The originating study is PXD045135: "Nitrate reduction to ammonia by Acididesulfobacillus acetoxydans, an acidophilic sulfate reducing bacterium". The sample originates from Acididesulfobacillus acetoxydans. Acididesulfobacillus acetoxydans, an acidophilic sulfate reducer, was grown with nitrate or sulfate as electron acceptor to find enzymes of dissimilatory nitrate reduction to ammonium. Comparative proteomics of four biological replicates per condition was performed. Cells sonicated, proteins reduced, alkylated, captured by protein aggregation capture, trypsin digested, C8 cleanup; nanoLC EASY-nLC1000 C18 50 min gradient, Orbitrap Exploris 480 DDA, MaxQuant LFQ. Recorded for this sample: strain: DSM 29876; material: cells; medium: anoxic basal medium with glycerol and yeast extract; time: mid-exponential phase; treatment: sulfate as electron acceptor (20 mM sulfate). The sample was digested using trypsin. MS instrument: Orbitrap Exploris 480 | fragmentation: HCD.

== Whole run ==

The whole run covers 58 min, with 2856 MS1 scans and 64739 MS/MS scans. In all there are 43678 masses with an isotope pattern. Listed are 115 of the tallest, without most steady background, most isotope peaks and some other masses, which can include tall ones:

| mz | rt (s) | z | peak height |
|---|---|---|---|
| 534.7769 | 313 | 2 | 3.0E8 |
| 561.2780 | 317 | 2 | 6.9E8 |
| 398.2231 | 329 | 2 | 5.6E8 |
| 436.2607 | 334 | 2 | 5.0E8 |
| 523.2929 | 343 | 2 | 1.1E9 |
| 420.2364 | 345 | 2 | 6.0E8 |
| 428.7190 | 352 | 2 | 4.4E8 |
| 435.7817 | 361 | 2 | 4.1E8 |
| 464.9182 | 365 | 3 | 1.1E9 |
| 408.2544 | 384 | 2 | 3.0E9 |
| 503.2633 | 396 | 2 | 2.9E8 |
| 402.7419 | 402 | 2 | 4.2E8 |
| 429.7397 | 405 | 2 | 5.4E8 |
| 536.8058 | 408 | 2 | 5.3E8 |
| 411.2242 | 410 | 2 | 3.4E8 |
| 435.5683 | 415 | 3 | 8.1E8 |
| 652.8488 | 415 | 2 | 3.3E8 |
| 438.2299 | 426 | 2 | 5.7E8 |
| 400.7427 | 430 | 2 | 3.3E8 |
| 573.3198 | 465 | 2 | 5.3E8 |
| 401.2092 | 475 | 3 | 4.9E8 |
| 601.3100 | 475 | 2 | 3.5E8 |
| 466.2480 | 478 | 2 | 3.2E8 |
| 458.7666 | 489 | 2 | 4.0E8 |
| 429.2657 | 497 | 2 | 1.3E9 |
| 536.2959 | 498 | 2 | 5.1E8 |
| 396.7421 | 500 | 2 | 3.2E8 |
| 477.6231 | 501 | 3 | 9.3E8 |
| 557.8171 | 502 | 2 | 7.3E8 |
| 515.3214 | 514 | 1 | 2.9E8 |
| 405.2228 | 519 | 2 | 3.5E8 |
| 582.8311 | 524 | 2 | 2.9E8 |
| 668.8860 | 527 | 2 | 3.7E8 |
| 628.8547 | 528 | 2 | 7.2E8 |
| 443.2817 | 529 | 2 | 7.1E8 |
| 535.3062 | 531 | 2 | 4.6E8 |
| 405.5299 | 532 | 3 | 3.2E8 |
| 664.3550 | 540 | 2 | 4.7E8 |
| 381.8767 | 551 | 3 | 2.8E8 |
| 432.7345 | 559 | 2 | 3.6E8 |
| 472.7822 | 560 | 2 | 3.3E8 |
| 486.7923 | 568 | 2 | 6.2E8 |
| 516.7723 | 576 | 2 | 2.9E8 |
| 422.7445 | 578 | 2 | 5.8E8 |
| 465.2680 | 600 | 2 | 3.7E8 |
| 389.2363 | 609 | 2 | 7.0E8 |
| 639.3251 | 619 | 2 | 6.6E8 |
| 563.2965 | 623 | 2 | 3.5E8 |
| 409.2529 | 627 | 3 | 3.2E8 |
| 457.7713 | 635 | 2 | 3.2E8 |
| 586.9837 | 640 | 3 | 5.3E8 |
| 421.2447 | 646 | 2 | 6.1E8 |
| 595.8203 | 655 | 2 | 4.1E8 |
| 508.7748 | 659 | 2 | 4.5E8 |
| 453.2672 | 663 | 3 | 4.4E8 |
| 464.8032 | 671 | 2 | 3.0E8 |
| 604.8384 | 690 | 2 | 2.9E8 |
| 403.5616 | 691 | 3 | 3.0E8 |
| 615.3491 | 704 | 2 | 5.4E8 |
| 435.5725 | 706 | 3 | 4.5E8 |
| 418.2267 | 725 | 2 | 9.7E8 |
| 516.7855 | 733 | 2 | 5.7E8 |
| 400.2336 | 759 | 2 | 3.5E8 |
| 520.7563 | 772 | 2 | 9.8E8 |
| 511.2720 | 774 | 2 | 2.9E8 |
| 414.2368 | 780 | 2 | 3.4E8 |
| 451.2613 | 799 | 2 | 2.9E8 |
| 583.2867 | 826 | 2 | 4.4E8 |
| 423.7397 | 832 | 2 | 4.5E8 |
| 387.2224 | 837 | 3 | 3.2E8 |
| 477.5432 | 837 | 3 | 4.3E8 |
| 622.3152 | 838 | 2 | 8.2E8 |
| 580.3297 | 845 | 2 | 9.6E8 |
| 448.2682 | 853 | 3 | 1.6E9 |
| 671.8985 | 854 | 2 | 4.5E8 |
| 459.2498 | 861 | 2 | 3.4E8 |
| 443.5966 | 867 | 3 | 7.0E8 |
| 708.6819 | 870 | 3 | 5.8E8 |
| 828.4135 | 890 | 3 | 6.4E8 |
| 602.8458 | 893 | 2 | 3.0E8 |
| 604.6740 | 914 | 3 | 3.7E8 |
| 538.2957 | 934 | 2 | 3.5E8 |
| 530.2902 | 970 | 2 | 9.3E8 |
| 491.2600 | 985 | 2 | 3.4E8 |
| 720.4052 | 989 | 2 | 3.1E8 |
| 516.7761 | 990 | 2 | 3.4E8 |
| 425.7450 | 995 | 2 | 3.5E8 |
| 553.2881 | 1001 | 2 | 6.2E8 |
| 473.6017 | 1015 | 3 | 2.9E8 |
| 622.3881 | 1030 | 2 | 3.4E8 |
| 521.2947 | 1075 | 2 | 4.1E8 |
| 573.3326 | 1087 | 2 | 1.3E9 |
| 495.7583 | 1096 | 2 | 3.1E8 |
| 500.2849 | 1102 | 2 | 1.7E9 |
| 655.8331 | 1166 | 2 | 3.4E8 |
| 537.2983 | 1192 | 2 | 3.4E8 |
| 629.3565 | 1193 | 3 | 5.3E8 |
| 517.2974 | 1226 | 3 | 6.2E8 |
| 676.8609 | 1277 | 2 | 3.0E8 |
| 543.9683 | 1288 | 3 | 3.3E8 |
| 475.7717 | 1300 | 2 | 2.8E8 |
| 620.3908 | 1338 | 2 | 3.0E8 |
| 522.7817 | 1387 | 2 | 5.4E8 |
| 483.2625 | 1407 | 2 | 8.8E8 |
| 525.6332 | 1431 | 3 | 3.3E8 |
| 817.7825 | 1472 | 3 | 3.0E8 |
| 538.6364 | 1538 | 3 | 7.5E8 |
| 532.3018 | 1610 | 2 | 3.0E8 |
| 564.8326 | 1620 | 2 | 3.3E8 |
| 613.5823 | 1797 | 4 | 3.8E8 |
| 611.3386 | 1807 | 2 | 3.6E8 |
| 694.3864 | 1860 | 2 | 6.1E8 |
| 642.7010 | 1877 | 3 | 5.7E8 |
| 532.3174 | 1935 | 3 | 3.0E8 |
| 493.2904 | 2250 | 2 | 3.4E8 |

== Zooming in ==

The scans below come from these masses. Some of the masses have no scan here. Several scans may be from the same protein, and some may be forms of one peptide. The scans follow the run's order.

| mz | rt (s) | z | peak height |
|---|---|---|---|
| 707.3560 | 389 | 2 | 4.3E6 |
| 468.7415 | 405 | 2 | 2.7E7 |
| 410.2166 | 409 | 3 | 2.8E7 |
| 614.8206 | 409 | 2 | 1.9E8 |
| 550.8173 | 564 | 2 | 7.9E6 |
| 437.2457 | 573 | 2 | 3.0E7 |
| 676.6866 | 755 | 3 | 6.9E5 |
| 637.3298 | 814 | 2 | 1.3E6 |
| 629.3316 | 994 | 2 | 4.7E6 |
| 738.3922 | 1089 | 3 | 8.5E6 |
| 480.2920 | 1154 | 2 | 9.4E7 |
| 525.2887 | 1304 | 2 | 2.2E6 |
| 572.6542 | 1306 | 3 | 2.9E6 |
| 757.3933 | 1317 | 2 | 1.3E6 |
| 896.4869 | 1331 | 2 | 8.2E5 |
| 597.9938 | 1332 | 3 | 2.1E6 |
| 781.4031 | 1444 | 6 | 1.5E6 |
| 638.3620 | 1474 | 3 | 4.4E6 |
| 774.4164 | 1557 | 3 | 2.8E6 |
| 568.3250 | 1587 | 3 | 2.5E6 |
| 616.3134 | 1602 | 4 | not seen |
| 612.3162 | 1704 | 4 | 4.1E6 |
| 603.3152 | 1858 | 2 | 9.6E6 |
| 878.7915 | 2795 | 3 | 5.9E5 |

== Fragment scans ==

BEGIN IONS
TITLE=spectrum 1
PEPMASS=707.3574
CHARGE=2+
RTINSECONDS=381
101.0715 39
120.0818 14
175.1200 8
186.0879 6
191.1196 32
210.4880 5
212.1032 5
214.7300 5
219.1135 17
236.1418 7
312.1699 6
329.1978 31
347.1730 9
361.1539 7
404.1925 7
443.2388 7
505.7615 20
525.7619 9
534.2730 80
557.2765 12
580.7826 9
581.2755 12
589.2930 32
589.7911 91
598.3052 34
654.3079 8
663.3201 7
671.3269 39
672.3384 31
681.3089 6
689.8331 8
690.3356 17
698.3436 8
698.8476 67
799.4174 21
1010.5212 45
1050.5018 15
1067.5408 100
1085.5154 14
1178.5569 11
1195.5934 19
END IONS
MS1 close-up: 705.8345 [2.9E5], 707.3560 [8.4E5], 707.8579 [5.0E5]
Assigned peaks: [(175.1200, "y1 +R"), (329.1978, "y3 +PG"), (443.2388, "y4 +N"), (557.2765, "y5 +N"), (671.3269, "y6 +N"), (799.4174, "y7 +K"), (1010.5212, "y9 +PN"), (505.7615, "y9^2"), (1067.5408, "y10 +G"), (534.2730, "y10^2"), (1195.5934, "y11 +Q"), (598.3052, "y11^2"), (219.1135, "b2 +AF"), (347.1730, "b3 +Q"), (404.1925, "b4 +G"), (1085.5154, "b10"), (312.1699, "y3-NH3"), (654.3079, "y6-NH3"), (1050.5018, "y10-NH3"), (525.7619, "y10-NH3^2"), (1178.5569, "y11-NH3"), (589.7911, "y11-NH3^2"), (663.3201, "y12-NH3^2"), (191.1196, "a2"), (698.3436, "parent-H2O^2"), (698.8476, "parent-NH3^2"), (186.0879, "internal-QG"), (212.1032, "internal-PN"), (101.0715, "imm. Q"), (120.0818, "imm. F")]
Best candidate: AFQGPNKNNNPGR
Match confidence: secure
Source protein: Biotin-lipoyl like (DEACI_0136, A0A8S0X2V0)

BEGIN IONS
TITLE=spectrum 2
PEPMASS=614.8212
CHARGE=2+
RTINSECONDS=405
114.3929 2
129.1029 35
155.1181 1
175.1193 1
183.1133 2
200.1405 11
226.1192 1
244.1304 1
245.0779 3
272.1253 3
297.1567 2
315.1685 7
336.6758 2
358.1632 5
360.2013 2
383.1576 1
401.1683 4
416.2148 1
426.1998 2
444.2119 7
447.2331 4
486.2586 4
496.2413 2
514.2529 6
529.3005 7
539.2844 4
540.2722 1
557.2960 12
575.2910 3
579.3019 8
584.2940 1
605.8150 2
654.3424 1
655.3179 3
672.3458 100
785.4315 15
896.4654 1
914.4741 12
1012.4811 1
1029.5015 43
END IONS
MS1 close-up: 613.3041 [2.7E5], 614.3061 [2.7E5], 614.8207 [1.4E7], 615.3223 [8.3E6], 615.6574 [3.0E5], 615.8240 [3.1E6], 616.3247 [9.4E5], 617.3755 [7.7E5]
Assigned peaks: [(175.1193, "y1 +R"), (360.2013, "y4 +GAG"), (447.2331, "y5 +S"), (575.2910, "y6 +Q"), (672.3458, "y7 +P"), (336.6758, "y7^2"), (785.4315, "y8 +L"), (914.4741, "y9 +E"), (1029.5015, "y10 +D"), (579.3019, "y11^2 +K"), (200.1405, "b2 +AK"), (315.1685, "b3 +D"), (444.2119, "b4 +E"), (557.2960, "b5 +L"), (655.3179, "y7-NH3"), (896.4654, "y9-H2O"), (1012.4811, "y10-NH3"), (183.1133, "b2-NH3"), (297.1567, "b3-H2O"), (426.1998, "b4-H2O"), (539.2844, "b5-H2O"), (540.2722, "b5-NH3"), (416.2148, "a4"), (529.3005, "a5"), (605.8150, "parent-H2O^2"), (226.1192, "internal-PQ"), (244.1304, "internal-KD"), (245.0779, "internal-DE"), (358.1632, "internal-DEL"), (486.2586, "internal-KDEL")]
Best candidate: AKDELPQSGAGR
Match confidence: secure
Source protein: Stage IV sporulation protein A (DEACI_2607, A0A8S0Y3G1)

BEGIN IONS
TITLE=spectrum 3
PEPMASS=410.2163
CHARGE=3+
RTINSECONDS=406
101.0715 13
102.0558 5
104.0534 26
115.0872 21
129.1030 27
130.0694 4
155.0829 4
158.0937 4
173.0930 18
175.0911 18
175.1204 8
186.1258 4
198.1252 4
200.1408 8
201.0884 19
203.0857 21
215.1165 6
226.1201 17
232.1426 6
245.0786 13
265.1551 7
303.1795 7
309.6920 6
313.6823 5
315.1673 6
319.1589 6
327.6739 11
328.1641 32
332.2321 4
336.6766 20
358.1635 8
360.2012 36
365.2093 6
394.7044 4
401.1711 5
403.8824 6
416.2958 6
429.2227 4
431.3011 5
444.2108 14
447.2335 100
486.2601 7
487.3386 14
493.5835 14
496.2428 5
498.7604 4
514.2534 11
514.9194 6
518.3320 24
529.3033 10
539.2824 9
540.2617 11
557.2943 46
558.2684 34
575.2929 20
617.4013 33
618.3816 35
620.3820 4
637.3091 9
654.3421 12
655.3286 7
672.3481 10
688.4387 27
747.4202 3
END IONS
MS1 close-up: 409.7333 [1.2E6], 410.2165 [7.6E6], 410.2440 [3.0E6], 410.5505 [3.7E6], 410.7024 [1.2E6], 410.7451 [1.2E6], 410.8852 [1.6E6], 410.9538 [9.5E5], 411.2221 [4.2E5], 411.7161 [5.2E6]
The same neutral mass as scan 2, in a different charge state and at about the same time. The peaks in common include that scan's b4, b5, y1, y4, y5, y6, y7 and y7^2.
Assigned peaks: [(175.1204, "y1 +R"), (232.1426, "y2 +G"), (303.1795, "y3 +A"), (360.2012, "y4 +G"), (447.2335, "y5 +S"), (575.2929, "y6 +Q"), (672.3481, "y7 +P"), (336.6766, "y7^2"), (200.1408, "b2 +AK"), (315.1673, "b3 +D"), (444.2108, "b4 +E"), (557.2943, "b5 +L"), (654.3421, "b6 +P"), (327.6739, "b6^2"), (158.0937, "y1-NH3"), (215.1165, "y2-NH3"), (429.2227, "y5-H2O"), (558.2684, "y6-NH3"), (655.3286, "y7-NH3"), (328.1641, "y7-NH3^2"), (539.2824, "b5-H2O"), (540.2617, "b5-NH3"), (529.3033, "a5"), (198.1252, "internal-PQ-CO"), (226.1201, "internal-PQ"), (245.0786, "internal-DE"), (358.1635, "internal-DEL"), (486.2601, "internal-KDEL"), (101.0715, "imm. Q"), (102.0558, "imm. E")]
Best candidate: AKDELPQSGAGR
Match confidence: secure
Source protein: Stage IV sporulation protein A (DEACI_2607, A0A8S0Y3G1)
Likely interfering peptide: MAVSVGKK (2+, m/z 410.24): b2 203.0857, y3 332.2321, y4 431.3011, y5 518.3320, y6 617.4013, y7 688.4387

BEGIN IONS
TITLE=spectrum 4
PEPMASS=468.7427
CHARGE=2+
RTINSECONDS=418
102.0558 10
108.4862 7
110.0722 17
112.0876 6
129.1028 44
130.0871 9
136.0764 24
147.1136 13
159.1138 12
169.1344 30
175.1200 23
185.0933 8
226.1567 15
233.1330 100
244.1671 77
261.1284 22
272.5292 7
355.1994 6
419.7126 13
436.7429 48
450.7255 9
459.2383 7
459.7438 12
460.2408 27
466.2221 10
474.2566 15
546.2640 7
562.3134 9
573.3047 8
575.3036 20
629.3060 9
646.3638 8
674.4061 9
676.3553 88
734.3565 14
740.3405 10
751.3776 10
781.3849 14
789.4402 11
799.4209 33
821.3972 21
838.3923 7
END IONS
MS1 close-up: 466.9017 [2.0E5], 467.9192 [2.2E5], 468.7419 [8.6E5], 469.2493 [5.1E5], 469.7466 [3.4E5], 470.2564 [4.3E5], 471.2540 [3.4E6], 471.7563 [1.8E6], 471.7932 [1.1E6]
Assigned peaks: [(147.1136, "y1 +K"), (244.1671, "y2 +P"), (474.2566, "y4 +TE"), (575.3036, "y5 +T"), (676.3553, "y6 +T"), (789.4402, "y7 +I"), (261.1284, "b2 +M[Oxidation]I"), (129.1028, "y1-H2O"), (130.0871, "y1-NH3"), (226.1567, "y2-H2O"), (355.1994, "y3-H2O"), (546.2640, "b5-H2O"), (233.1330, "a2"), (436.7429, "parent-CH4SO^2"), (102.0558, "imm. E")]
Best candidate: M[Oxidation]ITTTEPK
Match confidence: secure
Source protein: Stage IV sporulation protein A (DEACI_2607, A0A8S0Y3G1)

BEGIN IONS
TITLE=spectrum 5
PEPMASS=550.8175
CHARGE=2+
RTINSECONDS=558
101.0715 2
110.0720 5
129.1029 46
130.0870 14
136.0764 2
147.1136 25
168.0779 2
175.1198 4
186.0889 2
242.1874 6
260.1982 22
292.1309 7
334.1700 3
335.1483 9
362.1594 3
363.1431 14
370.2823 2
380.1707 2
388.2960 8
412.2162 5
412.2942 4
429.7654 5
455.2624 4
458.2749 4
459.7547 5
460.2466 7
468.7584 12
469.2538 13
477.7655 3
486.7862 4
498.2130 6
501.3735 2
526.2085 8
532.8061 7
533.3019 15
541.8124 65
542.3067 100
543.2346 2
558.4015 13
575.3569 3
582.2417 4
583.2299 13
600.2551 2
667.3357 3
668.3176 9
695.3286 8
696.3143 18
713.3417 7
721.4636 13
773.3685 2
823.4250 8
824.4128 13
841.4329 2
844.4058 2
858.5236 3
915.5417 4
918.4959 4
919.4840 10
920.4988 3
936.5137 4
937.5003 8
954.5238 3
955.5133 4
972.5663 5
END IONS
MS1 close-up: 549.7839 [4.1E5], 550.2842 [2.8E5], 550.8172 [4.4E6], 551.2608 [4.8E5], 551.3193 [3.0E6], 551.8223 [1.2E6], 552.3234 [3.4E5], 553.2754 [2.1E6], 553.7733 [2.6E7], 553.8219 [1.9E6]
Assigned peaks: [(147.1136, "y1 +K"), (260.1982, "y2 +L"), (388.2960, "y3 +K"), (501.3735, "y4 +I"), (558.4015, "y5 +G"), (721.4636, "y6 +Y"), (858.5236, "y7 +H"), (429.7654, "y7^2"), (915.5417, "y8 +G"), (458.2749, "y8^2"), (972.5663, "y9 +G"), (486.7862, "y9^2"), (186.0889, "b2 +QG"), (380.1707, "b4 +GH"), (543.2346, "b5 +Y"), (600.2551, "b6 +G"), (713.3417, "b7 +I"), (841.4329, "b8 +K"), (954.5238, "b9 +L"), (477.7655, "b9^2"), (129.1029, "y1-H2O"), (130.0870, "y1-NH3"), (242.1874, "y2-H2O"), (370.2823, "y3-H2O"), (168.0779, "b2-H2O"), (362.1594, "b4-H2O"), (363.1431, "b4-NH3"), (526.2085, "b5-NH3"), (582.2417, "b6-H2O"), (583.2299, "b6-NH3"), (695.3286, "b7-H2O"), (696.3143, "b7-NH3"), (823.4250, "b8-H2O"), (824.4128, "b8-NH3"), (412.2162, "b8-H2O^2"), (936.5137, "b9-H2O"), (937.5003, "b9-NH3"), (468.7584, "b9-H2O^2"), (469.2538, "b9-NH3^2"), (101.0715, "a1"), (541.8124, "parent-H2O^2"), (542.3067, "parent-NH3^2"), (412.2942, "internal-GIKL"), (110.0720, "imm. H"), (136.0764, "imm. Y")]
Best candidate: QGGHYGIKLK
Match confidence: secure
Source protein: Stage IV sporulation protein A (DEACI_2607, A0A8S0Y3G1)

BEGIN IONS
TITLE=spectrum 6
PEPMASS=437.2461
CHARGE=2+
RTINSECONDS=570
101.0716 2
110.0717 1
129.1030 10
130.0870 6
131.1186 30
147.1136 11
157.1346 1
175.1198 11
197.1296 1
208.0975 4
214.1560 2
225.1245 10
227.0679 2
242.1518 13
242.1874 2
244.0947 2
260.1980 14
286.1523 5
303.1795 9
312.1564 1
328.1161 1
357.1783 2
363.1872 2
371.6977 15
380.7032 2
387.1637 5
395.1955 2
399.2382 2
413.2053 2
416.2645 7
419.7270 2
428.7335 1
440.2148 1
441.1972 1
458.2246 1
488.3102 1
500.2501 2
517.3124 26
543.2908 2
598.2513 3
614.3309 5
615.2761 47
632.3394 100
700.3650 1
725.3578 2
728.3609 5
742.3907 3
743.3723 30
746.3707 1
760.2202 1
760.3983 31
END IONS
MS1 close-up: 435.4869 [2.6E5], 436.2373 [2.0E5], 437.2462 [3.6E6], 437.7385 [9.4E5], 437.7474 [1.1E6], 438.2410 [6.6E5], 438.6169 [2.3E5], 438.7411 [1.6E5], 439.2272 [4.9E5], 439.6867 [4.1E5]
Assigned peaks: [(175.1198, "y1 +R"), (303.1795, "y2 +Q"), (416.2645, "y3 +L"), (517.3124, "y4 +T"), (632.3394, "y5 +D"), (760.3983, "y6 +Q"), (380.7032, "y6^2"), (242.1518, "b2 +LQ"), (357.1783, "b3 +D"), (458.2246, "b4 +T"), (286.1523, "y2-NH3"), (399.2382, "y3-NH3"), (614.3309, "y5-H2O"), (742.3907, "y6-H2O"), (743.3723, "y6-NH3"), (371.6977, "y6-H2O^2"), (225.1245, "b2-NH3"), (440.2148, "b4-H2O"), (441.1972, "b4-NH3"), (214.1560, "a2"), (428.7335, "parent-NH3^2"), (244.0947, "internal-QD"), (101.0716, "imm. Q")]
Best candidate: LQDTLQR
Match confidence: secure
Source protein: Stage IV sporulation protein A (DEACI_2607, A0A8S0Y3G1)

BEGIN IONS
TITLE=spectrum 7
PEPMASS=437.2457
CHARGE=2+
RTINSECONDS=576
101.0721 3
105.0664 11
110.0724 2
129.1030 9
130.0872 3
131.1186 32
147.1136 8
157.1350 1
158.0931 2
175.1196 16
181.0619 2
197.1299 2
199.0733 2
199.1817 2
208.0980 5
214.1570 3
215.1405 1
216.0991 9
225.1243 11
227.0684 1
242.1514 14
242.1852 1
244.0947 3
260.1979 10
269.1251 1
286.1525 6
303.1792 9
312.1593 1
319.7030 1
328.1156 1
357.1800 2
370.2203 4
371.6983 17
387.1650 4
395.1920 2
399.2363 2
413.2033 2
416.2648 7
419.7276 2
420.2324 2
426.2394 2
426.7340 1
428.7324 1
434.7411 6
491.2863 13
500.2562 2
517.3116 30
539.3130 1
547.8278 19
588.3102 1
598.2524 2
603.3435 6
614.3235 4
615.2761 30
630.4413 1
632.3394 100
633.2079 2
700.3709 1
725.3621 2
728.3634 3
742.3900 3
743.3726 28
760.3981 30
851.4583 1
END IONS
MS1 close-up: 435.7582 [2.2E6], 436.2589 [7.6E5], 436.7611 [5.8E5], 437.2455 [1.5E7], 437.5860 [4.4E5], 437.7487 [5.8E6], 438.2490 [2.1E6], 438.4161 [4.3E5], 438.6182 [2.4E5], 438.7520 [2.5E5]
Same precursor as scan 6 and at about the same time. Shared peaks include scan 6's b2, b3, y1, y2, y3, y4, y5 and y6.
Assigned peaks: [(175.1196, "y1 +R"), (303.1792, "y2 +Q"), (416.2648, "y3 +L"), (517.3116, "y4 +T"), (632.3394, "y5 +D"), (760.3981, "y6 +Q"), (242.1514, "b2 +LQ"), (357.1800, "b3 +D"), (158.0931, "y1-NH3"), (286.1525, "y2-NH3"), (399.2363, "y3-NH3"), (614.3235, "y5-H2O"), (742.3900, "y6-H2O"), (743.3726, "y6-NH3"), (371.6983, "y6-H2O^2"), (225.1243, "b2-NH3"), (214.1570, "a2"), (428.7324, "parent-NH3^2"), (197.1299, "internal-TL-H2O"), (215.1405, "internal-TL"), (216.0991, "internal-QD-CO"), (244.0947, "internal-QD"), (101.0721, "imm. Q")]
Best candidate: LQDTLQR
Match confidence: secure
Source protein: Stage IV sporulation protein A (DEACI_2607, A0A8S0Y3G1)

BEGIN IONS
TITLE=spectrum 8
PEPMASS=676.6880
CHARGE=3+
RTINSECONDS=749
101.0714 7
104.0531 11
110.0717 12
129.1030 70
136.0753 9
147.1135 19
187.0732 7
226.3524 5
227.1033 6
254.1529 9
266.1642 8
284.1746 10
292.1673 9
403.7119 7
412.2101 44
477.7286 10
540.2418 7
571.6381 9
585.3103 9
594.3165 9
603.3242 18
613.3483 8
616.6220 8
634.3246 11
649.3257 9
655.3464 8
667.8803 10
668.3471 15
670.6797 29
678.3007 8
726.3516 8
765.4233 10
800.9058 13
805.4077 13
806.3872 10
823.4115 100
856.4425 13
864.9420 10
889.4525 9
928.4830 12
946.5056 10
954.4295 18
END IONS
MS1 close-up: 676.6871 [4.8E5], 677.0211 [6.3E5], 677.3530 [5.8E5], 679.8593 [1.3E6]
Assigned peaks: [(147.1135, "y1 +K"), (284.1746, "y2 +H"), (726.3516, "y6"), (823.4115, "y7 +P"), (412.2101, "y7^2"), (954.4295, "y8 +M"), (477.7286, "y8^2"), (800.9058, "y13^2"), (864.9420, "y14^2 +Q"), (187.0732, "b2 +EG"), (946.5056, "b8"), (603.3242, "b10^2 +KM"), (129.1030, "y1-H2O"), (266.1642, "y2-H2O"), (805.4077, "y7-H2O"), (806.3872, "y7-NH3"), (856.4425, "y14-NH3^2"), (765.4233, "b7-H2O"), (928.4830, "b8-H2O"), (594.3165, "b10-H2O^2"), (670.6797, "parent-H2O^3"), (227.1033, "internal-PE"), (292.1673, "internal-YK"), (540.2418, "internal-PENAQ"), (101.0714, "imm. Q"), (104.0531, "imm. M"), (110.0717, "imm. H"), (136.0753, "imm. Y")]
Best candidate: EGIQNKLYKMPENAQHK
Match confidence: secure
Source protein: Stage IV sporulation protein A (DEACI_2607, A0A8S0Y3G1)

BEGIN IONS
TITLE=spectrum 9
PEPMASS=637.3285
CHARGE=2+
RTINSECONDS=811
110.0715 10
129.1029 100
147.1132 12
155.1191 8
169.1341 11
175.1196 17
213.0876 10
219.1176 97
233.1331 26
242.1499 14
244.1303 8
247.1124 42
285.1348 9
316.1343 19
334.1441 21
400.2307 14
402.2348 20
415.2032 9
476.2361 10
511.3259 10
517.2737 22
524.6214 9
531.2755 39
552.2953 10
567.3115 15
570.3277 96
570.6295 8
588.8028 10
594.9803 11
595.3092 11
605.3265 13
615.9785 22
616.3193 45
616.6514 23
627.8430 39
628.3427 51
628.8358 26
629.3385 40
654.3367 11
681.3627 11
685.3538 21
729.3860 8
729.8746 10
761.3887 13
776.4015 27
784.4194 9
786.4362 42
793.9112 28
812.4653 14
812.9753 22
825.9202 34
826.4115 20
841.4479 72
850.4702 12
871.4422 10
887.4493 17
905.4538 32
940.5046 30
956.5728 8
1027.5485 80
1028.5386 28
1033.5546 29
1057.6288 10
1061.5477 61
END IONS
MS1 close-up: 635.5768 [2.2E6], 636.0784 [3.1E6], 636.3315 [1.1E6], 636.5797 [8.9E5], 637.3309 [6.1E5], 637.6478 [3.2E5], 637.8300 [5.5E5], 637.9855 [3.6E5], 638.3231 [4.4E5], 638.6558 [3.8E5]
Assigned peaks: [(147.1132, "y1 +K"), (402.2348, "y4 +GPT"), (570.3277, "y6 +PA"), (685.3538, "y7 +D"), (784.4194, "y8 +V"), (841.4479, "y9 +G"), (940.5046, "y10 +V"), (1027.5485, "y11 +S"), (247.1124, "b2 +M[Oxidation]V"), (334.1441, "b3 +S"), (129.1029, "y1-H2O"), (316.1343, "b3-H2O"), (415.2032, "b4-H2O"), (219.1176, "a2"), (605.3265, "parent-CH4SO^2"), (244.1303, "internal-SVG")]
Best candidate: M[Oxidation]VSVGVDPAGPTK
Match confidence: secure
Source protein: Uncharacterized protein (DEACI_2526, A0A8S0XC10)

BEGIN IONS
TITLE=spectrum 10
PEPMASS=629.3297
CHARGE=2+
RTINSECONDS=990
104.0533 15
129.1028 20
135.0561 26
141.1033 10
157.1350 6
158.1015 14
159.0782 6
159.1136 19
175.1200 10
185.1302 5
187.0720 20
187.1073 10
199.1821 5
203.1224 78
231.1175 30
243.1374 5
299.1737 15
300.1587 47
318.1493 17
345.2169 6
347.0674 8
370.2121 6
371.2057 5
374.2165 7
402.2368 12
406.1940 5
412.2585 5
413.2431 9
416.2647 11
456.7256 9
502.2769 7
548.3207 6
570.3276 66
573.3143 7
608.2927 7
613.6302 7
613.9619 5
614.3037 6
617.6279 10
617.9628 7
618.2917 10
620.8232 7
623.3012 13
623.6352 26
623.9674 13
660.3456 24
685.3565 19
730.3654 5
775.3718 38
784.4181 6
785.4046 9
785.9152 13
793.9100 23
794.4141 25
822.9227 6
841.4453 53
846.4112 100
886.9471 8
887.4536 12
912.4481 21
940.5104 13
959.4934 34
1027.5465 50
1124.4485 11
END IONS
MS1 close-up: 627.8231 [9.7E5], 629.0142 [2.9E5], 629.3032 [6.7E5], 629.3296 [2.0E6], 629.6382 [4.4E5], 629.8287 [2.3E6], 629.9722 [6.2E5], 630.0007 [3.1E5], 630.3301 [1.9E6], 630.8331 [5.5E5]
Compared with scan 9, this peptide measures about 16.00 Da lighter. Shared peaks include that scan's y4, y6, y7, y8, y9, y10 and y11. Moved by the same mass: scan 9's b2 to 231.1175, b3 to 318.1493.
Assigned peaks: [(345.2169, "y3 +PTK"), (402.2368, "y4 +G"), (570.3276, "y6 +PA"), (685.3565, "y7 +D"), (784.4181, "y8 +V"), (841.4453, "y9 +G"), (940.5104, "y10 +V"), (1027.5465, "y11 +S"), (231.1175, "b2 +MV"), (318.1493, "b3 +S"), (573.3143, "b6 +VGV"), (129.1028, "y1-H2O"), (203.1224, "a2"), (620.8232, "parent-NH3^2"), (104.0533, "imm. M")]
Best candidate: MVSVGVDPAGPTK
Match confidence: secure
Source protein: Uncharacterized protein (DEACI_2526, A0A8S0XC10)

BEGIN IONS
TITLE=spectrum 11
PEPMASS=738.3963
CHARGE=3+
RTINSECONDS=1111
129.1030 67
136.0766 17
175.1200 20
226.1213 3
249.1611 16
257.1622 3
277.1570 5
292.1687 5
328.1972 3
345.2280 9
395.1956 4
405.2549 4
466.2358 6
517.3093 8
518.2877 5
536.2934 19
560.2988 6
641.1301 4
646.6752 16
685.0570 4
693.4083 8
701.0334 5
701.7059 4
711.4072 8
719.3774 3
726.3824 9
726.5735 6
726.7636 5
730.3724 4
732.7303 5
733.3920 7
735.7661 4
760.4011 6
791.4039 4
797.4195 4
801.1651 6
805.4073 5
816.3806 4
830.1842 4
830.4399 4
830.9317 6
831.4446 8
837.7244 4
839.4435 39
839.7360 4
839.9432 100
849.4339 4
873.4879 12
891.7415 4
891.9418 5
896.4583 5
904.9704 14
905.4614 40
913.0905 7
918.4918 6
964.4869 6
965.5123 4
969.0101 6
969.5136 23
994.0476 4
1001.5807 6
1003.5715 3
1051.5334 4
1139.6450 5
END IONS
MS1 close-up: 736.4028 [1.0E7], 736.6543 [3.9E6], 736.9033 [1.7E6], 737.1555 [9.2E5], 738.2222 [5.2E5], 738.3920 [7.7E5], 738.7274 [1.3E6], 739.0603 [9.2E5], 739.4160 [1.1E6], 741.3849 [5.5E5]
Relative to scan 6, this peptide measures about 1339.69 Da heavier. The peaks in common include that scan's y1, y4 and y6.
Assigned peaks: [(175.1200, "y1 +R"), (517.3093, "y4 +TLQ"), (760.4011, "y6 +QD"), (873.4879, "y7 +L"), (1001.5807, "y8 +K"), (839.4435, "y14^2"), (904.9704, "y15^2 +M"), (969.0101, "y16^2 +K"), (277.1570, "b2 +LY"), (405.2549, "b3 +K"), (536.2934, "b4 +M"), (830.4399, "y14-H2O^2"), (830.9317, "y14-NH3^2"), (896.4583, "y15-NH3^2"), (518.2877, "b4-H2O"), (249.1611, "a2"), (136.0766, "imm. Y")]
Best candidate: LYKMPENAQHKLQDTLQR
Match confidence: secure
Source protein: Stage IV sporulation protein A (DEACI_2607, A0A8S0Y3G1)

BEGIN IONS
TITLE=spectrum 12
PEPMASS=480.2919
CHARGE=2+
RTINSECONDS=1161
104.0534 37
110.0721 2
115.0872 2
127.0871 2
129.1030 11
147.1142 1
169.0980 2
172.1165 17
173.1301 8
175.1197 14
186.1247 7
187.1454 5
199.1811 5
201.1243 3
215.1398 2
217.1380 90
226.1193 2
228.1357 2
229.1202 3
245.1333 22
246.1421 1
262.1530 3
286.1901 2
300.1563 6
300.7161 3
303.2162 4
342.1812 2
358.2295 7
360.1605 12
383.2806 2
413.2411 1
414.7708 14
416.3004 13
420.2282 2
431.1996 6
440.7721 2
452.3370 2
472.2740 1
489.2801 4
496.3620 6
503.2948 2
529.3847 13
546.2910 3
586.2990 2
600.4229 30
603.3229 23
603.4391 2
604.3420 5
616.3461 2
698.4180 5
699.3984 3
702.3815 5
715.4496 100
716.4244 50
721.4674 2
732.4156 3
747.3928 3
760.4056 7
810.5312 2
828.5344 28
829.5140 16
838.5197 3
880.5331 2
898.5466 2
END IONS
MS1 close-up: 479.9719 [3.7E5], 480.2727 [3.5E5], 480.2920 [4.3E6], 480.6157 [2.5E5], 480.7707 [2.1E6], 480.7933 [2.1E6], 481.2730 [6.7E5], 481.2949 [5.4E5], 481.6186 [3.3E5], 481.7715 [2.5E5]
Assigned peaks: [(175.1197, "y1 +R"), (303.2162, "y2 +K"), (416.3004, "y3 +L"), (529.3847, "y4 +I"), (600.4229, "y5 +A"), (300.7161, "y5^2"), (715.4496, "y6 +D"), (358.2295, "y6^2"), (828.5344, "y7 +L"), (414.7708, "y7^2"), (245.1333, "b2 +ML"), (360.1605, "b3 +D"), (431.1996, "b4 +A"), (286.1901, "y2-NH3"), (698.4180, "y6-NH3"), (810.5312, "y7-H2O"), (217.1380, "a2"), (201.1243, "internal-LD-CO"), (229.1202, "internal-LD"), (300.1563, "internal-LDA"), (413.2411, "internal-LDAI"), (104.0534, "imm. M")]
Best candidate: MLDAILKR
Match confidence: secure
Source protein: Nitroreductase family (DEACI_1603, A0A8S0X4P0)

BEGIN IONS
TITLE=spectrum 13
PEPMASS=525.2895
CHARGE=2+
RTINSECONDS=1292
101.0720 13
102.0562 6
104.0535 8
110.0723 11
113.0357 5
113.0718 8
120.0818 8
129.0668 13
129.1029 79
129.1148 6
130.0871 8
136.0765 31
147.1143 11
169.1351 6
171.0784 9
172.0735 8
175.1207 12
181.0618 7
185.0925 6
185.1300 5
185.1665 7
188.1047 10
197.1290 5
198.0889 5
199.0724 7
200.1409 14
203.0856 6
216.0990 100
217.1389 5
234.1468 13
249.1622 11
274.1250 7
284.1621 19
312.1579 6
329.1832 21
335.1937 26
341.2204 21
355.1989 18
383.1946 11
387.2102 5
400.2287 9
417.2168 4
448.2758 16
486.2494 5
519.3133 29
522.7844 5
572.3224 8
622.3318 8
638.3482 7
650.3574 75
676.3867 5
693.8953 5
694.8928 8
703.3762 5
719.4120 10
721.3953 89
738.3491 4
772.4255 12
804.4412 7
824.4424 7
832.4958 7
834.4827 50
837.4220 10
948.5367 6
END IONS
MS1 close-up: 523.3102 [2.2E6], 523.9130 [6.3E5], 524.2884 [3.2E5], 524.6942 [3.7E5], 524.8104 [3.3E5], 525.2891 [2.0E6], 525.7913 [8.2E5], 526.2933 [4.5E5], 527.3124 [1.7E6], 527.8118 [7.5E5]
Assigned peaks: [(147.1143, "y1 +K"), (234.1468, "y2 +S"), (335.1937, "y3 +T"), (448.2758, "y4 +L"), (519.3133, "y5 +A"), (650.3574, "y6 +M"), (721.3953, "y7 +A"), (834.4827, "y8 +L"), (948.5367, "y9 +N"), (216.0990, "b2 +TN"), (329.1832, "b3 +L"), (400.2287, "b4 +A"), (129.1029, "y1-H2O"), (130.0871, "y1-NH3"), (703.3762, "y7-H2O"), (198.0889, "b2-H2O"), (199.0724, "b2-NH3"), (312.1579, "b3-NH3"), (383.1946, "b4-NH3"), (188.1047, "a2"), (185.1300, "internal-LA"), (203.0856, "internal-AM"), (274.1250, "internal-AMA"), (387.2102, "internal-LAMA"), (417.2168, "internal-MALT"), (104.0535, "imm. M")]
Best candidate: TNLAMALTSK
Match confidence: secure
Source protein: 4-aminobutyrate aminotransferase (DEACI_1736, A0A8S0W9G4)

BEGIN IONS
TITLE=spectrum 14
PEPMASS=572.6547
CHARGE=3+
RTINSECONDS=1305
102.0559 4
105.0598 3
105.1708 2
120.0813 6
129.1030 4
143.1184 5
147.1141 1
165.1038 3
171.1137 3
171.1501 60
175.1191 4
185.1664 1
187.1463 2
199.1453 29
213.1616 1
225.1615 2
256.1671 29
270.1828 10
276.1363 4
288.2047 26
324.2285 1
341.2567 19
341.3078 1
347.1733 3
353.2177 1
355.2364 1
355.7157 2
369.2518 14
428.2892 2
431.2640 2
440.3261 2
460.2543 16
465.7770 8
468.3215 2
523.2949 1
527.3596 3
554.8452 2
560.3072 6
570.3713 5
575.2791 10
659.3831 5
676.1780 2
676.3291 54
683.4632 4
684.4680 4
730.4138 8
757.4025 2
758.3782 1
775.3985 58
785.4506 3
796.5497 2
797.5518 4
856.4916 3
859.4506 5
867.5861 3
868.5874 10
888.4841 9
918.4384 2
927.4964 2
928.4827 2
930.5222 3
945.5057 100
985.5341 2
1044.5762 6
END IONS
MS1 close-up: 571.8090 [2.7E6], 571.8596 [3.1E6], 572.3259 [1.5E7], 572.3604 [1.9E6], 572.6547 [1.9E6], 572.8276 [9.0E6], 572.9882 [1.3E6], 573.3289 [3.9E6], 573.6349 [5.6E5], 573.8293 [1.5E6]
Assigned peaks: [(147.1141, "y1 +K"), (431.2640, "y4 +NAV"), (560.3072, "y5 +E"), (659.3831, "y6 +V"), (730.4138, "y7 +A"), (859.4506, "y8 +E"), (428.2892, "b4"), (527.3596, "b5 +V"), (785.4506, "b8 +NSG"), (856.4916, "b9 +A"), (985.5341, "b10 +E"), (129.1030, "y1-H2O"), (355.7157, "b7-H2O^2"), (102.0559, "imm. E")]
Best candidate: KSVLVNSGAEAVENAVK with an M+1 precursor
Match confidence: probable
Source protein: 4-aminobutyrate aminotransferase (DEACI_1736, A0A8S0W9G4)

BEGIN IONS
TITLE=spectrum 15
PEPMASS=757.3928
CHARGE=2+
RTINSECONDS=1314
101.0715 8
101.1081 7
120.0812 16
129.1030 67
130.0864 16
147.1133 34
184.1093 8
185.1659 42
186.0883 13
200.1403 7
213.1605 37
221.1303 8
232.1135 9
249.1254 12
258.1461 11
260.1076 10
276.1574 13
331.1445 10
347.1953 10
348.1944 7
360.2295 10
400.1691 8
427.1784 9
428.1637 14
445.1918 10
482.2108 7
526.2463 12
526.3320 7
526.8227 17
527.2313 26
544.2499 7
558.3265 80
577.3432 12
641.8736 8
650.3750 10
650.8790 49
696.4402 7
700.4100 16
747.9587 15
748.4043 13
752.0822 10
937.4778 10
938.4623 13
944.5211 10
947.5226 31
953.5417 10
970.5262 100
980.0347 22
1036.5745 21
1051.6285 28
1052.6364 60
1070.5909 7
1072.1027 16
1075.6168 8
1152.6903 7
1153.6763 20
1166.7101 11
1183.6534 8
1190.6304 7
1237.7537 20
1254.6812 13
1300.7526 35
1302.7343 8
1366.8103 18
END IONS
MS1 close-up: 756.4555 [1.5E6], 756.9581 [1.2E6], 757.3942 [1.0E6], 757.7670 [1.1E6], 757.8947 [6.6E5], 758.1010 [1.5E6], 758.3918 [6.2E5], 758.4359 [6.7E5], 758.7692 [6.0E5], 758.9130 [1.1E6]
Assigned peaks: [(147.1133, "y1 +K"), (558.3265, "y6"), (970.5262, "y10"), (1254.6812, "y13 +ANV"), (260.1076, "b2 +QM"), (331.1445, "b3 +A"), (445.1918, "b4 +N"), (129.1030, "y1-H2O"), (130.0864, "y1-NH3"), (427.1784, "b4-H2O"), (428.1637, "b4-NH3"), (526.2463, "b5-H2O"), (527.2313, "b5-NH3"), (101.0715, "a1"), (232.1135, "a2"), (258.1461, "internal-GTV"), (101.1081, "imm. K")]
Best candidate: QMANVPSLDPGGTVK
Match confidence: probable
Source protein: Uncharacterized protein (DEACI_2526, A0A8S0XC10)
Likely interfering peptide: KAIAQAIEQKDKPYLQDLAK (3+, m/z 757.77): b2 200.1403, b7 696.4402, y8 947.5226, b9 953.5417, y9 1075.6168

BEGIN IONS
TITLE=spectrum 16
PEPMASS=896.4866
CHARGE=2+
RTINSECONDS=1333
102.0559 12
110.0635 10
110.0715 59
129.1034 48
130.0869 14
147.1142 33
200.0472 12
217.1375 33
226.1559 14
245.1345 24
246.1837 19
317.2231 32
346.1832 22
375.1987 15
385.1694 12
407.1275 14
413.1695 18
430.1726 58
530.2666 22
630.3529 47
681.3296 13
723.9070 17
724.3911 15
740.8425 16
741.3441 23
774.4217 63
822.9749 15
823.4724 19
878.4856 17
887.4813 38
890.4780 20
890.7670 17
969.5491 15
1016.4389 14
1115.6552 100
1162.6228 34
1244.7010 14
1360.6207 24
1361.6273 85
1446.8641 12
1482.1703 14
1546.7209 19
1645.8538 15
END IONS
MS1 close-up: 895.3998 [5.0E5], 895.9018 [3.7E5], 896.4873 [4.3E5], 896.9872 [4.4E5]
Assigned peaks: [(147.1142, "y1 +K"), (246.1837, "y2 +V"), (317.2231, "y3 +A"), (630.3529, "y6 +PSE"), (1115.6552, "y10"), (1244.7010, "y11 +E"), (723.9070, "y13^2 +TT"), (774.4217, "y14^2 +T"), (245.1345, "b2 +MI"), (346.1832, "b3 +T"), (1162.6228, "b10"), (1645.8538, "b15"), (129.1034, "y1-H2O"), (130.0869, "y1-NH3"), (530.2666, "b5-H2O"), (217.1375, "a2"), (887.4813, "parent-H2O^2"), (226.1559, "internal-PK"), (102.0559, "imm. E")]
Best candidate: MITTTEPKFIPSEAVK
Match confidence: secure
Source protein: Stage IV sporulation protein A (DEACI_2607, A0A8S0Y3G1)

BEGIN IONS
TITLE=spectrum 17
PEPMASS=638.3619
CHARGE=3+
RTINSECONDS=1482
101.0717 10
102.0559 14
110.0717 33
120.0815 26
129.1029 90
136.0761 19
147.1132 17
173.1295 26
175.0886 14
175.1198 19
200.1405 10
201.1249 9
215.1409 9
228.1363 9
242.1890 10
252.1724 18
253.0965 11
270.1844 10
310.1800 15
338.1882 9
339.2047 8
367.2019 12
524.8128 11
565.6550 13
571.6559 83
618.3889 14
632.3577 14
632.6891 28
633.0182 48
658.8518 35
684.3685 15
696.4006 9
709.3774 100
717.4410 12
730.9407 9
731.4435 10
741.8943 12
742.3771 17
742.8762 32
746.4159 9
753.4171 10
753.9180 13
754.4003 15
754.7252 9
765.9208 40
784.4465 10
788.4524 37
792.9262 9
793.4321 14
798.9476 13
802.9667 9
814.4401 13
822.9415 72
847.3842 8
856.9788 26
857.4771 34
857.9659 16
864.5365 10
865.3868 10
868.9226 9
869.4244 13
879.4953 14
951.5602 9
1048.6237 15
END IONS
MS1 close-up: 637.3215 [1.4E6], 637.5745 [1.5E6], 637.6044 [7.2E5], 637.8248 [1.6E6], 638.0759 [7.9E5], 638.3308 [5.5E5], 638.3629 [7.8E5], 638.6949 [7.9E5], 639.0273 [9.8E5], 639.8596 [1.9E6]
Assigned peaks: [(147.1132, "y1 +K"), (310.1800, "y2 +Y"), (730.9407, "y12^2"), (788.4524, "y13^2 +D"), (856.9788, "y14^2 +H"), (571.6559, "y14^3"), (201.1249, "b2 +SL"), (338.1882, "b3 +H"), (129.1029, "y1-H2O"), (793.4321, "b14-H2O^2"), (173.1295, "a2"), (632.3577, "parent-H2O^3"), (632.6891, "parent-NH3^3"), (101.0717, "imm. Q"), (102.0559, "imm. E"), (110.0717, "imm. H"), (136.0761, "imm. Y"), (633.0182, "parent-NH3^3 isotope"), (731.4435, "y12^2 isotope"), (857.4771, "y14^2 isotope")]
Best candidate: SLHDLVREGIQNKLYK
Match confidence: probable
Source protein: Stage IV sporulation protein A (DEACI_2607, A0A8S0Y3G1)

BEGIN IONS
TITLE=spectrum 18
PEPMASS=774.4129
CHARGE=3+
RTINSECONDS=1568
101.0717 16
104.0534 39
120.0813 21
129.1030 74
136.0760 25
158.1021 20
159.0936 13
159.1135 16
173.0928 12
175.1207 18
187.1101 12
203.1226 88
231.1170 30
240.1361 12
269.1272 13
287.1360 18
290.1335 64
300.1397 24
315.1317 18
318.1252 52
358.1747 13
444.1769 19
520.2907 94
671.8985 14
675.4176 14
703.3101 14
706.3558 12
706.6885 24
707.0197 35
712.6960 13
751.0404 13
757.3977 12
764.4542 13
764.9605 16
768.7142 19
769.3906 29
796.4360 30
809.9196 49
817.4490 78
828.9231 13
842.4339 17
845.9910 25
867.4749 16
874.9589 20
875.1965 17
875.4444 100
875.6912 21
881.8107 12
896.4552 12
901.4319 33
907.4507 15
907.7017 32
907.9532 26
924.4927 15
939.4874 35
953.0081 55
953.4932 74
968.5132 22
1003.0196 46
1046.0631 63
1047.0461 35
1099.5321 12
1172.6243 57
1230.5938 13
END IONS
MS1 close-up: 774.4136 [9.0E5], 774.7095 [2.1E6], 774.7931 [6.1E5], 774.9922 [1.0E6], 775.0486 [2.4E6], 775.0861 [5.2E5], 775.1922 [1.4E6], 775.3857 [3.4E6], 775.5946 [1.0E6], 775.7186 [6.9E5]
Assigned peaks: [(817.4490, "y16^2"), (874.9589, "y17^2 +D"), (924.4927, "y18^2 +V"), (953.0081, "y19^2 +G"), (1046.0631, "y21^2 +SV"), (231.1170, "b2 +MV"), (129.1030, "y1-H2O"), (300.1397, "b3-H2O"), (769.3906, "b16-NH3^2"), (203.1226, "a2"), (104.0534, "imm. M"), (136.0760, "imm. Y")]
Best candidate: MVSVGVDPAGPTKDVTYGSVTLK
Match confidence: uncertain
Source protein: Uncharacterized protein (DEACI_2526, A0A8S0XC10), if the peptide is right

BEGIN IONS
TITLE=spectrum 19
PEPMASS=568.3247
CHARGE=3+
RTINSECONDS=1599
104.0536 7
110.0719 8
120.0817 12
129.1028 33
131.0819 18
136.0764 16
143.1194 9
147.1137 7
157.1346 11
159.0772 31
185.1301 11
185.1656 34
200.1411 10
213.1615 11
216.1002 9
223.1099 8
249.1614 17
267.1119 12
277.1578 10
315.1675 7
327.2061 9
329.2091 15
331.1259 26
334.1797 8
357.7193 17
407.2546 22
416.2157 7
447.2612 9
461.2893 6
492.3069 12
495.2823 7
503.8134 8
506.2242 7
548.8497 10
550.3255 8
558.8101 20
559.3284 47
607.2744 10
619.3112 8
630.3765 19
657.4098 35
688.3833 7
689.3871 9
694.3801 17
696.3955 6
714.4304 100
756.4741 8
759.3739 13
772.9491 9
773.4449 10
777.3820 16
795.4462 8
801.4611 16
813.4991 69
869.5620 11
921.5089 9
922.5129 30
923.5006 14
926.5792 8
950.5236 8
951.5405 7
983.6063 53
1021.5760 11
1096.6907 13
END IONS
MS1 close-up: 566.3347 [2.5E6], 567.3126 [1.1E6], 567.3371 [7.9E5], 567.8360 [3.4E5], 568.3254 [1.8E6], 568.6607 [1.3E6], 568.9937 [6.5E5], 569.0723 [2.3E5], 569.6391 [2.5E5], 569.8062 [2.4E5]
Assigned peaks: [(147.1137, "y1 +K"), (461.2893, "y4 +RTG"), (657.4098, "y6 +PV"), (329.2091, "y6^2"), (714.4304, "y7 +G"), (357.7193, "y7^2"), (813.4991, "y8 +V"), (407.2546, "y8^2"), (926.5792, "y9 +I"), (983.6063, "y10 +G"), (492.3069, "y10^2"), (1096.6907, "y11 +I"), (548.8497, "y11^2"), (630.3765, "y12^2 +Y"), (772.9491, "y15^2 +GDI"), (801.4611, "y16^2 +G"), (159.0772, "b2 +TG"), (216.1002, "b3 +G"), (331.1259, "b4 +D"), (607.2744, "b6 +IY"), (777.3820, "b8 +IG"), (129.1028, "y1-H2O"), (759.3739, "b8-H2O"), (131.0819, "a2"), (185.1656, "internal-IV-CO"), (213.1615, "internal-IV"), (249.1614, "internal-IY-CO"), (277.1578, "internal-IY"), (327.2061, "internal-GIVG"), (334.1797, "internal-YIG"), (447.2612, "internal-IYIG"), (136.0764, "imm. Y"), (773.4449, "y15^2 isotope")]
Best candidate: TGGDIYIGIVGPVRTGK
Match confidence: secure
Source protein: Stage IV sporulation protein A (DEACI_2607, A0A8S0Y3G1)

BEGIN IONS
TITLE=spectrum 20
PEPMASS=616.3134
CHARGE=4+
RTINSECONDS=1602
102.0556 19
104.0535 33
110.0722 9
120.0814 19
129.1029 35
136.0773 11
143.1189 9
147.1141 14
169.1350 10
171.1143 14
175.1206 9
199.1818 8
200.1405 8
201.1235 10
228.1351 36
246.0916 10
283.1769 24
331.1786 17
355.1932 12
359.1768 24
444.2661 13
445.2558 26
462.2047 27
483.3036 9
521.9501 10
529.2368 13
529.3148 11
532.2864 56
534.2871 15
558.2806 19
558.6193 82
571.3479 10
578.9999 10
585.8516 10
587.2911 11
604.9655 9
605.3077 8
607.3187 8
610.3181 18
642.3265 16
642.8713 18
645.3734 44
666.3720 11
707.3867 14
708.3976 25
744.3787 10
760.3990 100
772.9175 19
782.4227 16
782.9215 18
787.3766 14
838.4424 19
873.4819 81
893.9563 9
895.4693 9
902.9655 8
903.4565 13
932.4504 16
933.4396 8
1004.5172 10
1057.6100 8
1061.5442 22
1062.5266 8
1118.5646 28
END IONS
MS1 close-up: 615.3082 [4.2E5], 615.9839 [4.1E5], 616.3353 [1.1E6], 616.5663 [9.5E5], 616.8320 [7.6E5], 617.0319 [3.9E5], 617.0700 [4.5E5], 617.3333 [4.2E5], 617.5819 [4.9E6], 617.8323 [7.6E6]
Assigned peaks: [(147.1141, "y1 +K"), (444.2661, "y7^2"), (1057.6100, "y9 +LG"), (529.3148, "y9^2"), (585.8516, "y10^2 +L"), (642.8713, "y11^2 +N"), (708.3976, "y12^2 +M"), (772.9175, "y13^2 +E"), (838.4424, "y14^2 +M"), (902.9655, "y15^2 +E"), (462.2047, "b4"), (787.3766, "b7 +PVE"), (129.1029, "y1-H2O"), (893.9563, "y15-H2O^2"), (102.0556, "imm. E"), (104.0535, "imm. M")]
Best candidate: M[Oxidation]TNVPVEMEMNLLGNDRQKVK
Match confidence: probable
Source protein: Uncharacterized protein (DEACI_2526, A0A8S0XC10)

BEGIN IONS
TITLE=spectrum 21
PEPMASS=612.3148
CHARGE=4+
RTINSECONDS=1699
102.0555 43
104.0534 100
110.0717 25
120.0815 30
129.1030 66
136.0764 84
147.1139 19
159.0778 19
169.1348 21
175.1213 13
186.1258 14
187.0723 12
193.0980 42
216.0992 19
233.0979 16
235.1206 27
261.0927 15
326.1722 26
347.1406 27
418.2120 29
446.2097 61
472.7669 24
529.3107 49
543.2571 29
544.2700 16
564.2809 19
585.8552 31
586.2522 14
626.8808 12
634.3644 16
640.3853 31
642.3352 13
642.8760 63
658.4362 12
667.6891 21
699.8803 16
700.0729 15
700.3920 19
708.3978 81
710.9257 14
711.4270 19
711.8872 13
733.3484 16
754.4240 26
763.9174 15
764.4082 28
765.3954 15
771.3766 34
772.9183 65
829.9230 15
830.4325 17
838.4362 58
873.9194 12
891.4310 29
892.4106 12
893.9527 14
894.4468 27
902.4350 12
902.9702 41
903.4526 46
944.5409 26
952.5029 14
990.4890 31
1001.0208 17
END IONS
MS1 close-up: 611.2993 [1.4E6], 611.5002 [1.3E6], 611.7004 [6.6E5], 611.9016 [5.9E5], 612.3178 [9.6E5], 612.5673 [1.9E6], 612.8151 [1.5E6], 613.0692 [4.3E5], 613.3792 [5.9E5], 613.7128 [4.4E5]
Relative to scan 20, the neutral mass is about 15.99 Da lighter. Recurring here: scan 20's y1, y9^2, y10^2, y11^2, y12^2, y13^2, y14^2 and y15^2. Moved by the same mass: that scan's b4 to 446.2097, b7 to 771.3766.
Assigned peaks: [(147.1139, "y1 +K"), (658.4362, "y5"), (944.5409, "y8 +GND"), (472.7669, "y8^2"), (529.3107, "y9^2 +L"), (585.8552, "y10^2 +L"), (642.8760, "y11^2 +N"), (708.3978, "y12^2 +M"), (772.9183, "y13^2 +E"), (838.4362, "y14^2 +M"), (902.9702, "y15^2 +E"), (952.5029, "y16^2 +V"), (1001.0208, "y17^2 +P"), (667.6891, "y17^3"), (233.0979, "b2 +MT"), (347.1406, "b3 +N"), (446.2097, "b4 +V"), (543.2571, "b5 +P"), (642.3352, "b6 +V"), (771.3766, "b7 +E"), (902.4350, "b8 +M"), (129.1030, "y1-H2O"), (634.3644, "y11-NH3^2"), (699.8803, "y12-NH3^2"), (763.9174, "y13-H2O^2"), (764.4082, "y13-NH3^2"), (829.9230, "y14-NH3^2"), (893.9527, "y15-H2O^2"), (894.4468, "y15-NH3^2"), (418.2120, "a4"), (216.0992, "internal-TN"), (261.0927, "internal-EM"), (326.1722, "internal-PVE"), (102.0555, "imm. E"), (104.0534, "imm. M")]
Best candidate: MTNVPVEMEMNLLGNDRQKVK
Match confidence: secure
Source protein: Uncharacterized protein (DEACI_2526, A0A8S0XC10)

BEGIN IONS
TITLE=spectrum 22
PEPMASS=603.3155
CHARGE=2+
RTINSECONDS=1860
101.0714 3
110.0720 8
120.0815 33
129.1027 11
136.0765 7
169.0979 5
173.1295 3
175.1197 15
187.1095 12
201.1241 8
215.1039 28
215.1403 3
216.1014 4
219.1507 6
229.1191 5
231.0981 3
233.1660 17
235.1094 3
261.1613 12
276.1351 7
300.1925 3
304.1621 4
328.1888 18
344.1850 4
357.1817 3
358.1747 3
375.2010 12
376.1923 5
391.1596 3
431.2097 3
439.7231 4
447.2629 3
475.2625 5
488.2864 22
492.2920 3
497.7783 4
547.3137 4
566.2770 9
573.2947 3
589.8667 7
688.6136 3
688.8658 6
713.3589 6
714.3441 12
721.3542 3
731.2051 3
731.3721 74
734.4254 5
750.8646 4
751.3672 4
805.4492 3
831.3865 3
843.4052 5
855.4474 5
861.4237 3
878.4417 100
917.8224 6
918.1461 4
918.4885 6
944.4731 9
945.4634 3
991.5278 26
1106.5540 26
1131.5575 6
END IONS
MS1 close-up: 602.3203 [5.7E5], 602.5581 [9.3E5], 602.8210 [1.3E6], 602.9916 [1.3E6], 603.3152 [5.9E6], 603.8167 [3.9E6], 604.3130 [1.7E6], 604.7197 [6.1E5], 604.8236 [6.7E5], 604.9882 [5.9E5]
Assigned peaks: [(175.1197, "y1 +R"), (304.1621, "y2 +E"), (375.2010, "y3 +A"), (488.2864, "y4 +I"), (731.3721, "y6 +QD"), (878.4417, "y7 +F"), (439.7231, "y7^2"), (991.5278, "y8 +I"), (1106.5540, "y9 +D"), (215.1039, "b2 +VD"), (328.1888, "b3 +I"), (475.2625, "b4 +F"), (358.1747, "y3-NH3"), (713.3589, "y6-H2O"), (714.3441, "y6-NH3"), (357.1817, "y6-H2O^2"), (431.2097, "y7-NH3^2"), (187.1095, "a2"), (300.1925, "a3"), (447.2629, "a4"), (201.1241, "internal-DI-CO"), (229.1191, "internal-DI"), (233.1660, "internal-IF-CO"), (261.1613, "internal-IF"), (276.1351, "internal-FQ"), (101.0714, "imm. Q"), (120.0815, "imm. F")]
Best candidate: VDIFQDIAER
Match confidence: secure
Source protein: Stage IV sporulation protein A (DEACI_2607, A0A8S0Y3G1)

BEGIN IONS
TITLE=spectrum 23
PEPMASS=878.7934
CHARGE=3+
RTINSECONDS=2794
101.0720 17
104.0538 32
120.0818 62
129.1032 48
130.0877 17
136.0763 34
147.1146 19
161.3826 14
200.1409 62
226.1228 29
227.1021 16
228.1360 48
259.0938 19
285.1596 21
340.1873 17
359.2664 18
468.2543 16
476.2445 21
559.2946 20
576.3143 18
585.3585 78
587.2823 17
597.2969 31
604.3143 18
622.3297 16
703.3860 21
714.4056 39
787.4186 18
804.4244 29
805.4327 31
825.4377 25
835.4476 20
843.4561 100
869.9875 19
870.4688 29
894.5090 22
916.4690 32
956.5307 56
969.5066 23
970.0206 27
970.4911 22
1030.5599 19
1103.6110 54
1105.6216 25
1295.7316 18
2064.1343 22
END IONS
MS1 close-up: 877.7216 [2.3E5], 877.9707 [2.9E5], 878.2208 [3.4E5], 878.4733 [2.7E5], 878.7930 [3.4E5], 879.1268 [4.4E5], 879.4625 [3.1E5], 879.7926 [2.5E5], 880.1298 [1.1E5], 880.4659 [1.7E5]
Assigned peaks: [(147.1146, "y1 +K"), (359.2664, "y3 +LV"), (585.3585, "y5 +PE"), (714.4056, "y6 +E"), (843.4561, "y7 +E"), (956.5307, "y8 +L"), (1103.6110, "y9 +F"), (228.1360, "b2 +NI"), (285.1596, "b3 +G"), (604.3143, "b6 +YGV"), (703.3860, "b7 +V"), (804.4244, "b8 +T"), (129.1032, "y1-H2O"), (130.0877, "y1-NH3"), (825.4377, "y7-H2O"), (587.2823, "b6-NH3"), (787.4186, "b8-NH3"), (200.1409, "a2"), (576.3143, "a6"), (226.1228, "internal-PQ"), (259.0938, "internal-EE"), (340.1873, "internal-PEL"), (597.2969, "internal-PQLEE"), (101.0720, "imm. Q"), (104.0538, "imm. M"), (120.0818, "imm. F"), (136.0763, "imm. Y")]
Best candidate: NIGYGVVTPQLEEMFLEEPELVK
Match confidence: secure
Source protein: Stage IV sporulation protein A (DEACI_2607, A0A8S0Y3G1)

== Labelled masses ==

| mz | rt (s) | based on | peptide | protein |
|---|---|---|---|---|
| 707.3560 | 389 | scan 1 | AFQGPNKNNNPGR | Biotin-lipoyl like (A0A8S0X2V0) |
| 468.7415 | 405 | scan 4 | M[Oxidation]ITTTEPK | Stage IV sporulation protein A (A0A8S0Y3G1) |
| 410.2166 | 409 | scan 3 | AKDELPQSGAGR | Stage IV sporulation protein A (A0A8S0Y3G1) |
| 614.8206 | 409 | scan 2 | AKDELPQSGAGR | Stage IV sporulation protein A (A0A8S0Y3G1) |
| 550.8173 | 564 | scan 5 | QGGHYGIKLK | Stage IV sporulation protein A (A0A8S0Y3G1) |
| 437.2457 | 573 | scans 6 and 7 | LQDTLQR | Stage IV sporulation protein A (A0A8S0Y3G1) |
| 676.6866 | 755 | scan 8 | EGIQNKLYKMPENAQHK | Stage IV sporulation protein A (A0A8S0Y3G1) |
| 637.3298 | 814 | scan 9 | M[Oxidation]VSVGVDPAGPTK | Uncharacterized protein (A0A8S0XC10) |
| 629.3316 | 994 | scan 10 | MVSVGVDPAGPTK | Uncharacterized protein (A0A8S0XC10) |
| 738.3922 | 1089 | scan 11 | LYKMPENAQHKLQDTLQR | Stage IV sporulation protein A (A0A8S0Y3G1) |
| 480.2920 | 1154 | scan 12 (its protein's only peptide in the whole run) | MLDAILKR | Nitroreductase family (A0A8S0X4P0) (rests on one peptide) |
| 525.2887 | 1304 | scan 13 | TNLAMALTSK | 4-aminobutyrate aminotransferase (A0A8S0W9G4) |
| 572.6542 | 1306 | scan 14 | KSVLVNSGAEAVENAVK with an M+1 precursor | 4-aminobutyrate aminotransferase (A0A8S0W9G4) |
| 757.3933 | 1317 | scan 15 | QMANVPSLDPGGTVK | Uncharacterized protein (A0A8S0XC10) |
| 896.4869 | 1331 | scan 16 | MITTTEPKFIPSEAVK | Stage IV sporulation protein A (A0A8S0Y3G1) |
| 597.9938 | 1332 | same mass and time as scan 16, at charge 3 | MITTTEPKFIPSEAVK | Stage IV sporulation protein A (A0A8S0Y3G1) |
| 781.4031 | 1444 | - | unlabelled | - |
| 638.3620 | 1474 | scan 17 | SLHDLVREGIQNKLYK | Stage IV sporulation protein A (A0A8S0Y3G1) |
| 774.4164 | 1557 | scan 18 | MVSVGVDPAGPTKDVTYGSVTLK (uncertain) | Uncharacterized protein (A0A8S0XC10), if the peptide is right |
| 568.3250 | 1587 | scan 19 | TGGDIYIGIVGPVRTGK | Stage IV sporulation protein A (A0A8S0Y3G1) |
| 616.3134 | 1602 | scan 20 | M[Oxidation]TNVPVEMEMNLLGNDRQKVK | Uncharacterized protein (A0A8S0XC10) |
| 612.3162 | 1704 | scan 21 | MTNVPVEMEMNLLGNDRQKVK | Uncharacterized protein (A0A8S0XC10) |
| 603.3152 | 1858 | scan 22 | VDIFQDIAER | Stage IV sporulation protein A (A0A8S0Y3G1) |
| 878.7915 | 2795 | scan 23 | NIGYGVVTPQLEEMFLEEPELVK | Stage IV sporulation protein A (A0A8S0Y3G1) |

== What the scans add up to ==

- Scans 2, 3, 4, 5, 6, 7, 8, 11, 16, 17, 19, 22 and 23: 11 peptides of Stage IV sporulation protein A (DEACI_2607, A0A8S0Y3G1). These scans cover residues 4-30, 55-82, 364-396 and 450-480 of its 494 residues.
- Scans 9, 10, 15, 20 and 21: 3 peptides of Uncharacterized protein (DEACI_2526, A0A8S0XC10). These scans cover residues 49-61 and 95-130 of its 187 residues. Scan 18 may belong here too.
- Scans 13 and 14: 2 peptides of 4-aminobutyrate aminotransferase (DEACI_1736, A0A8S0W9G4). These scans cover residues 111-127 and 149-158 of its 448 residues.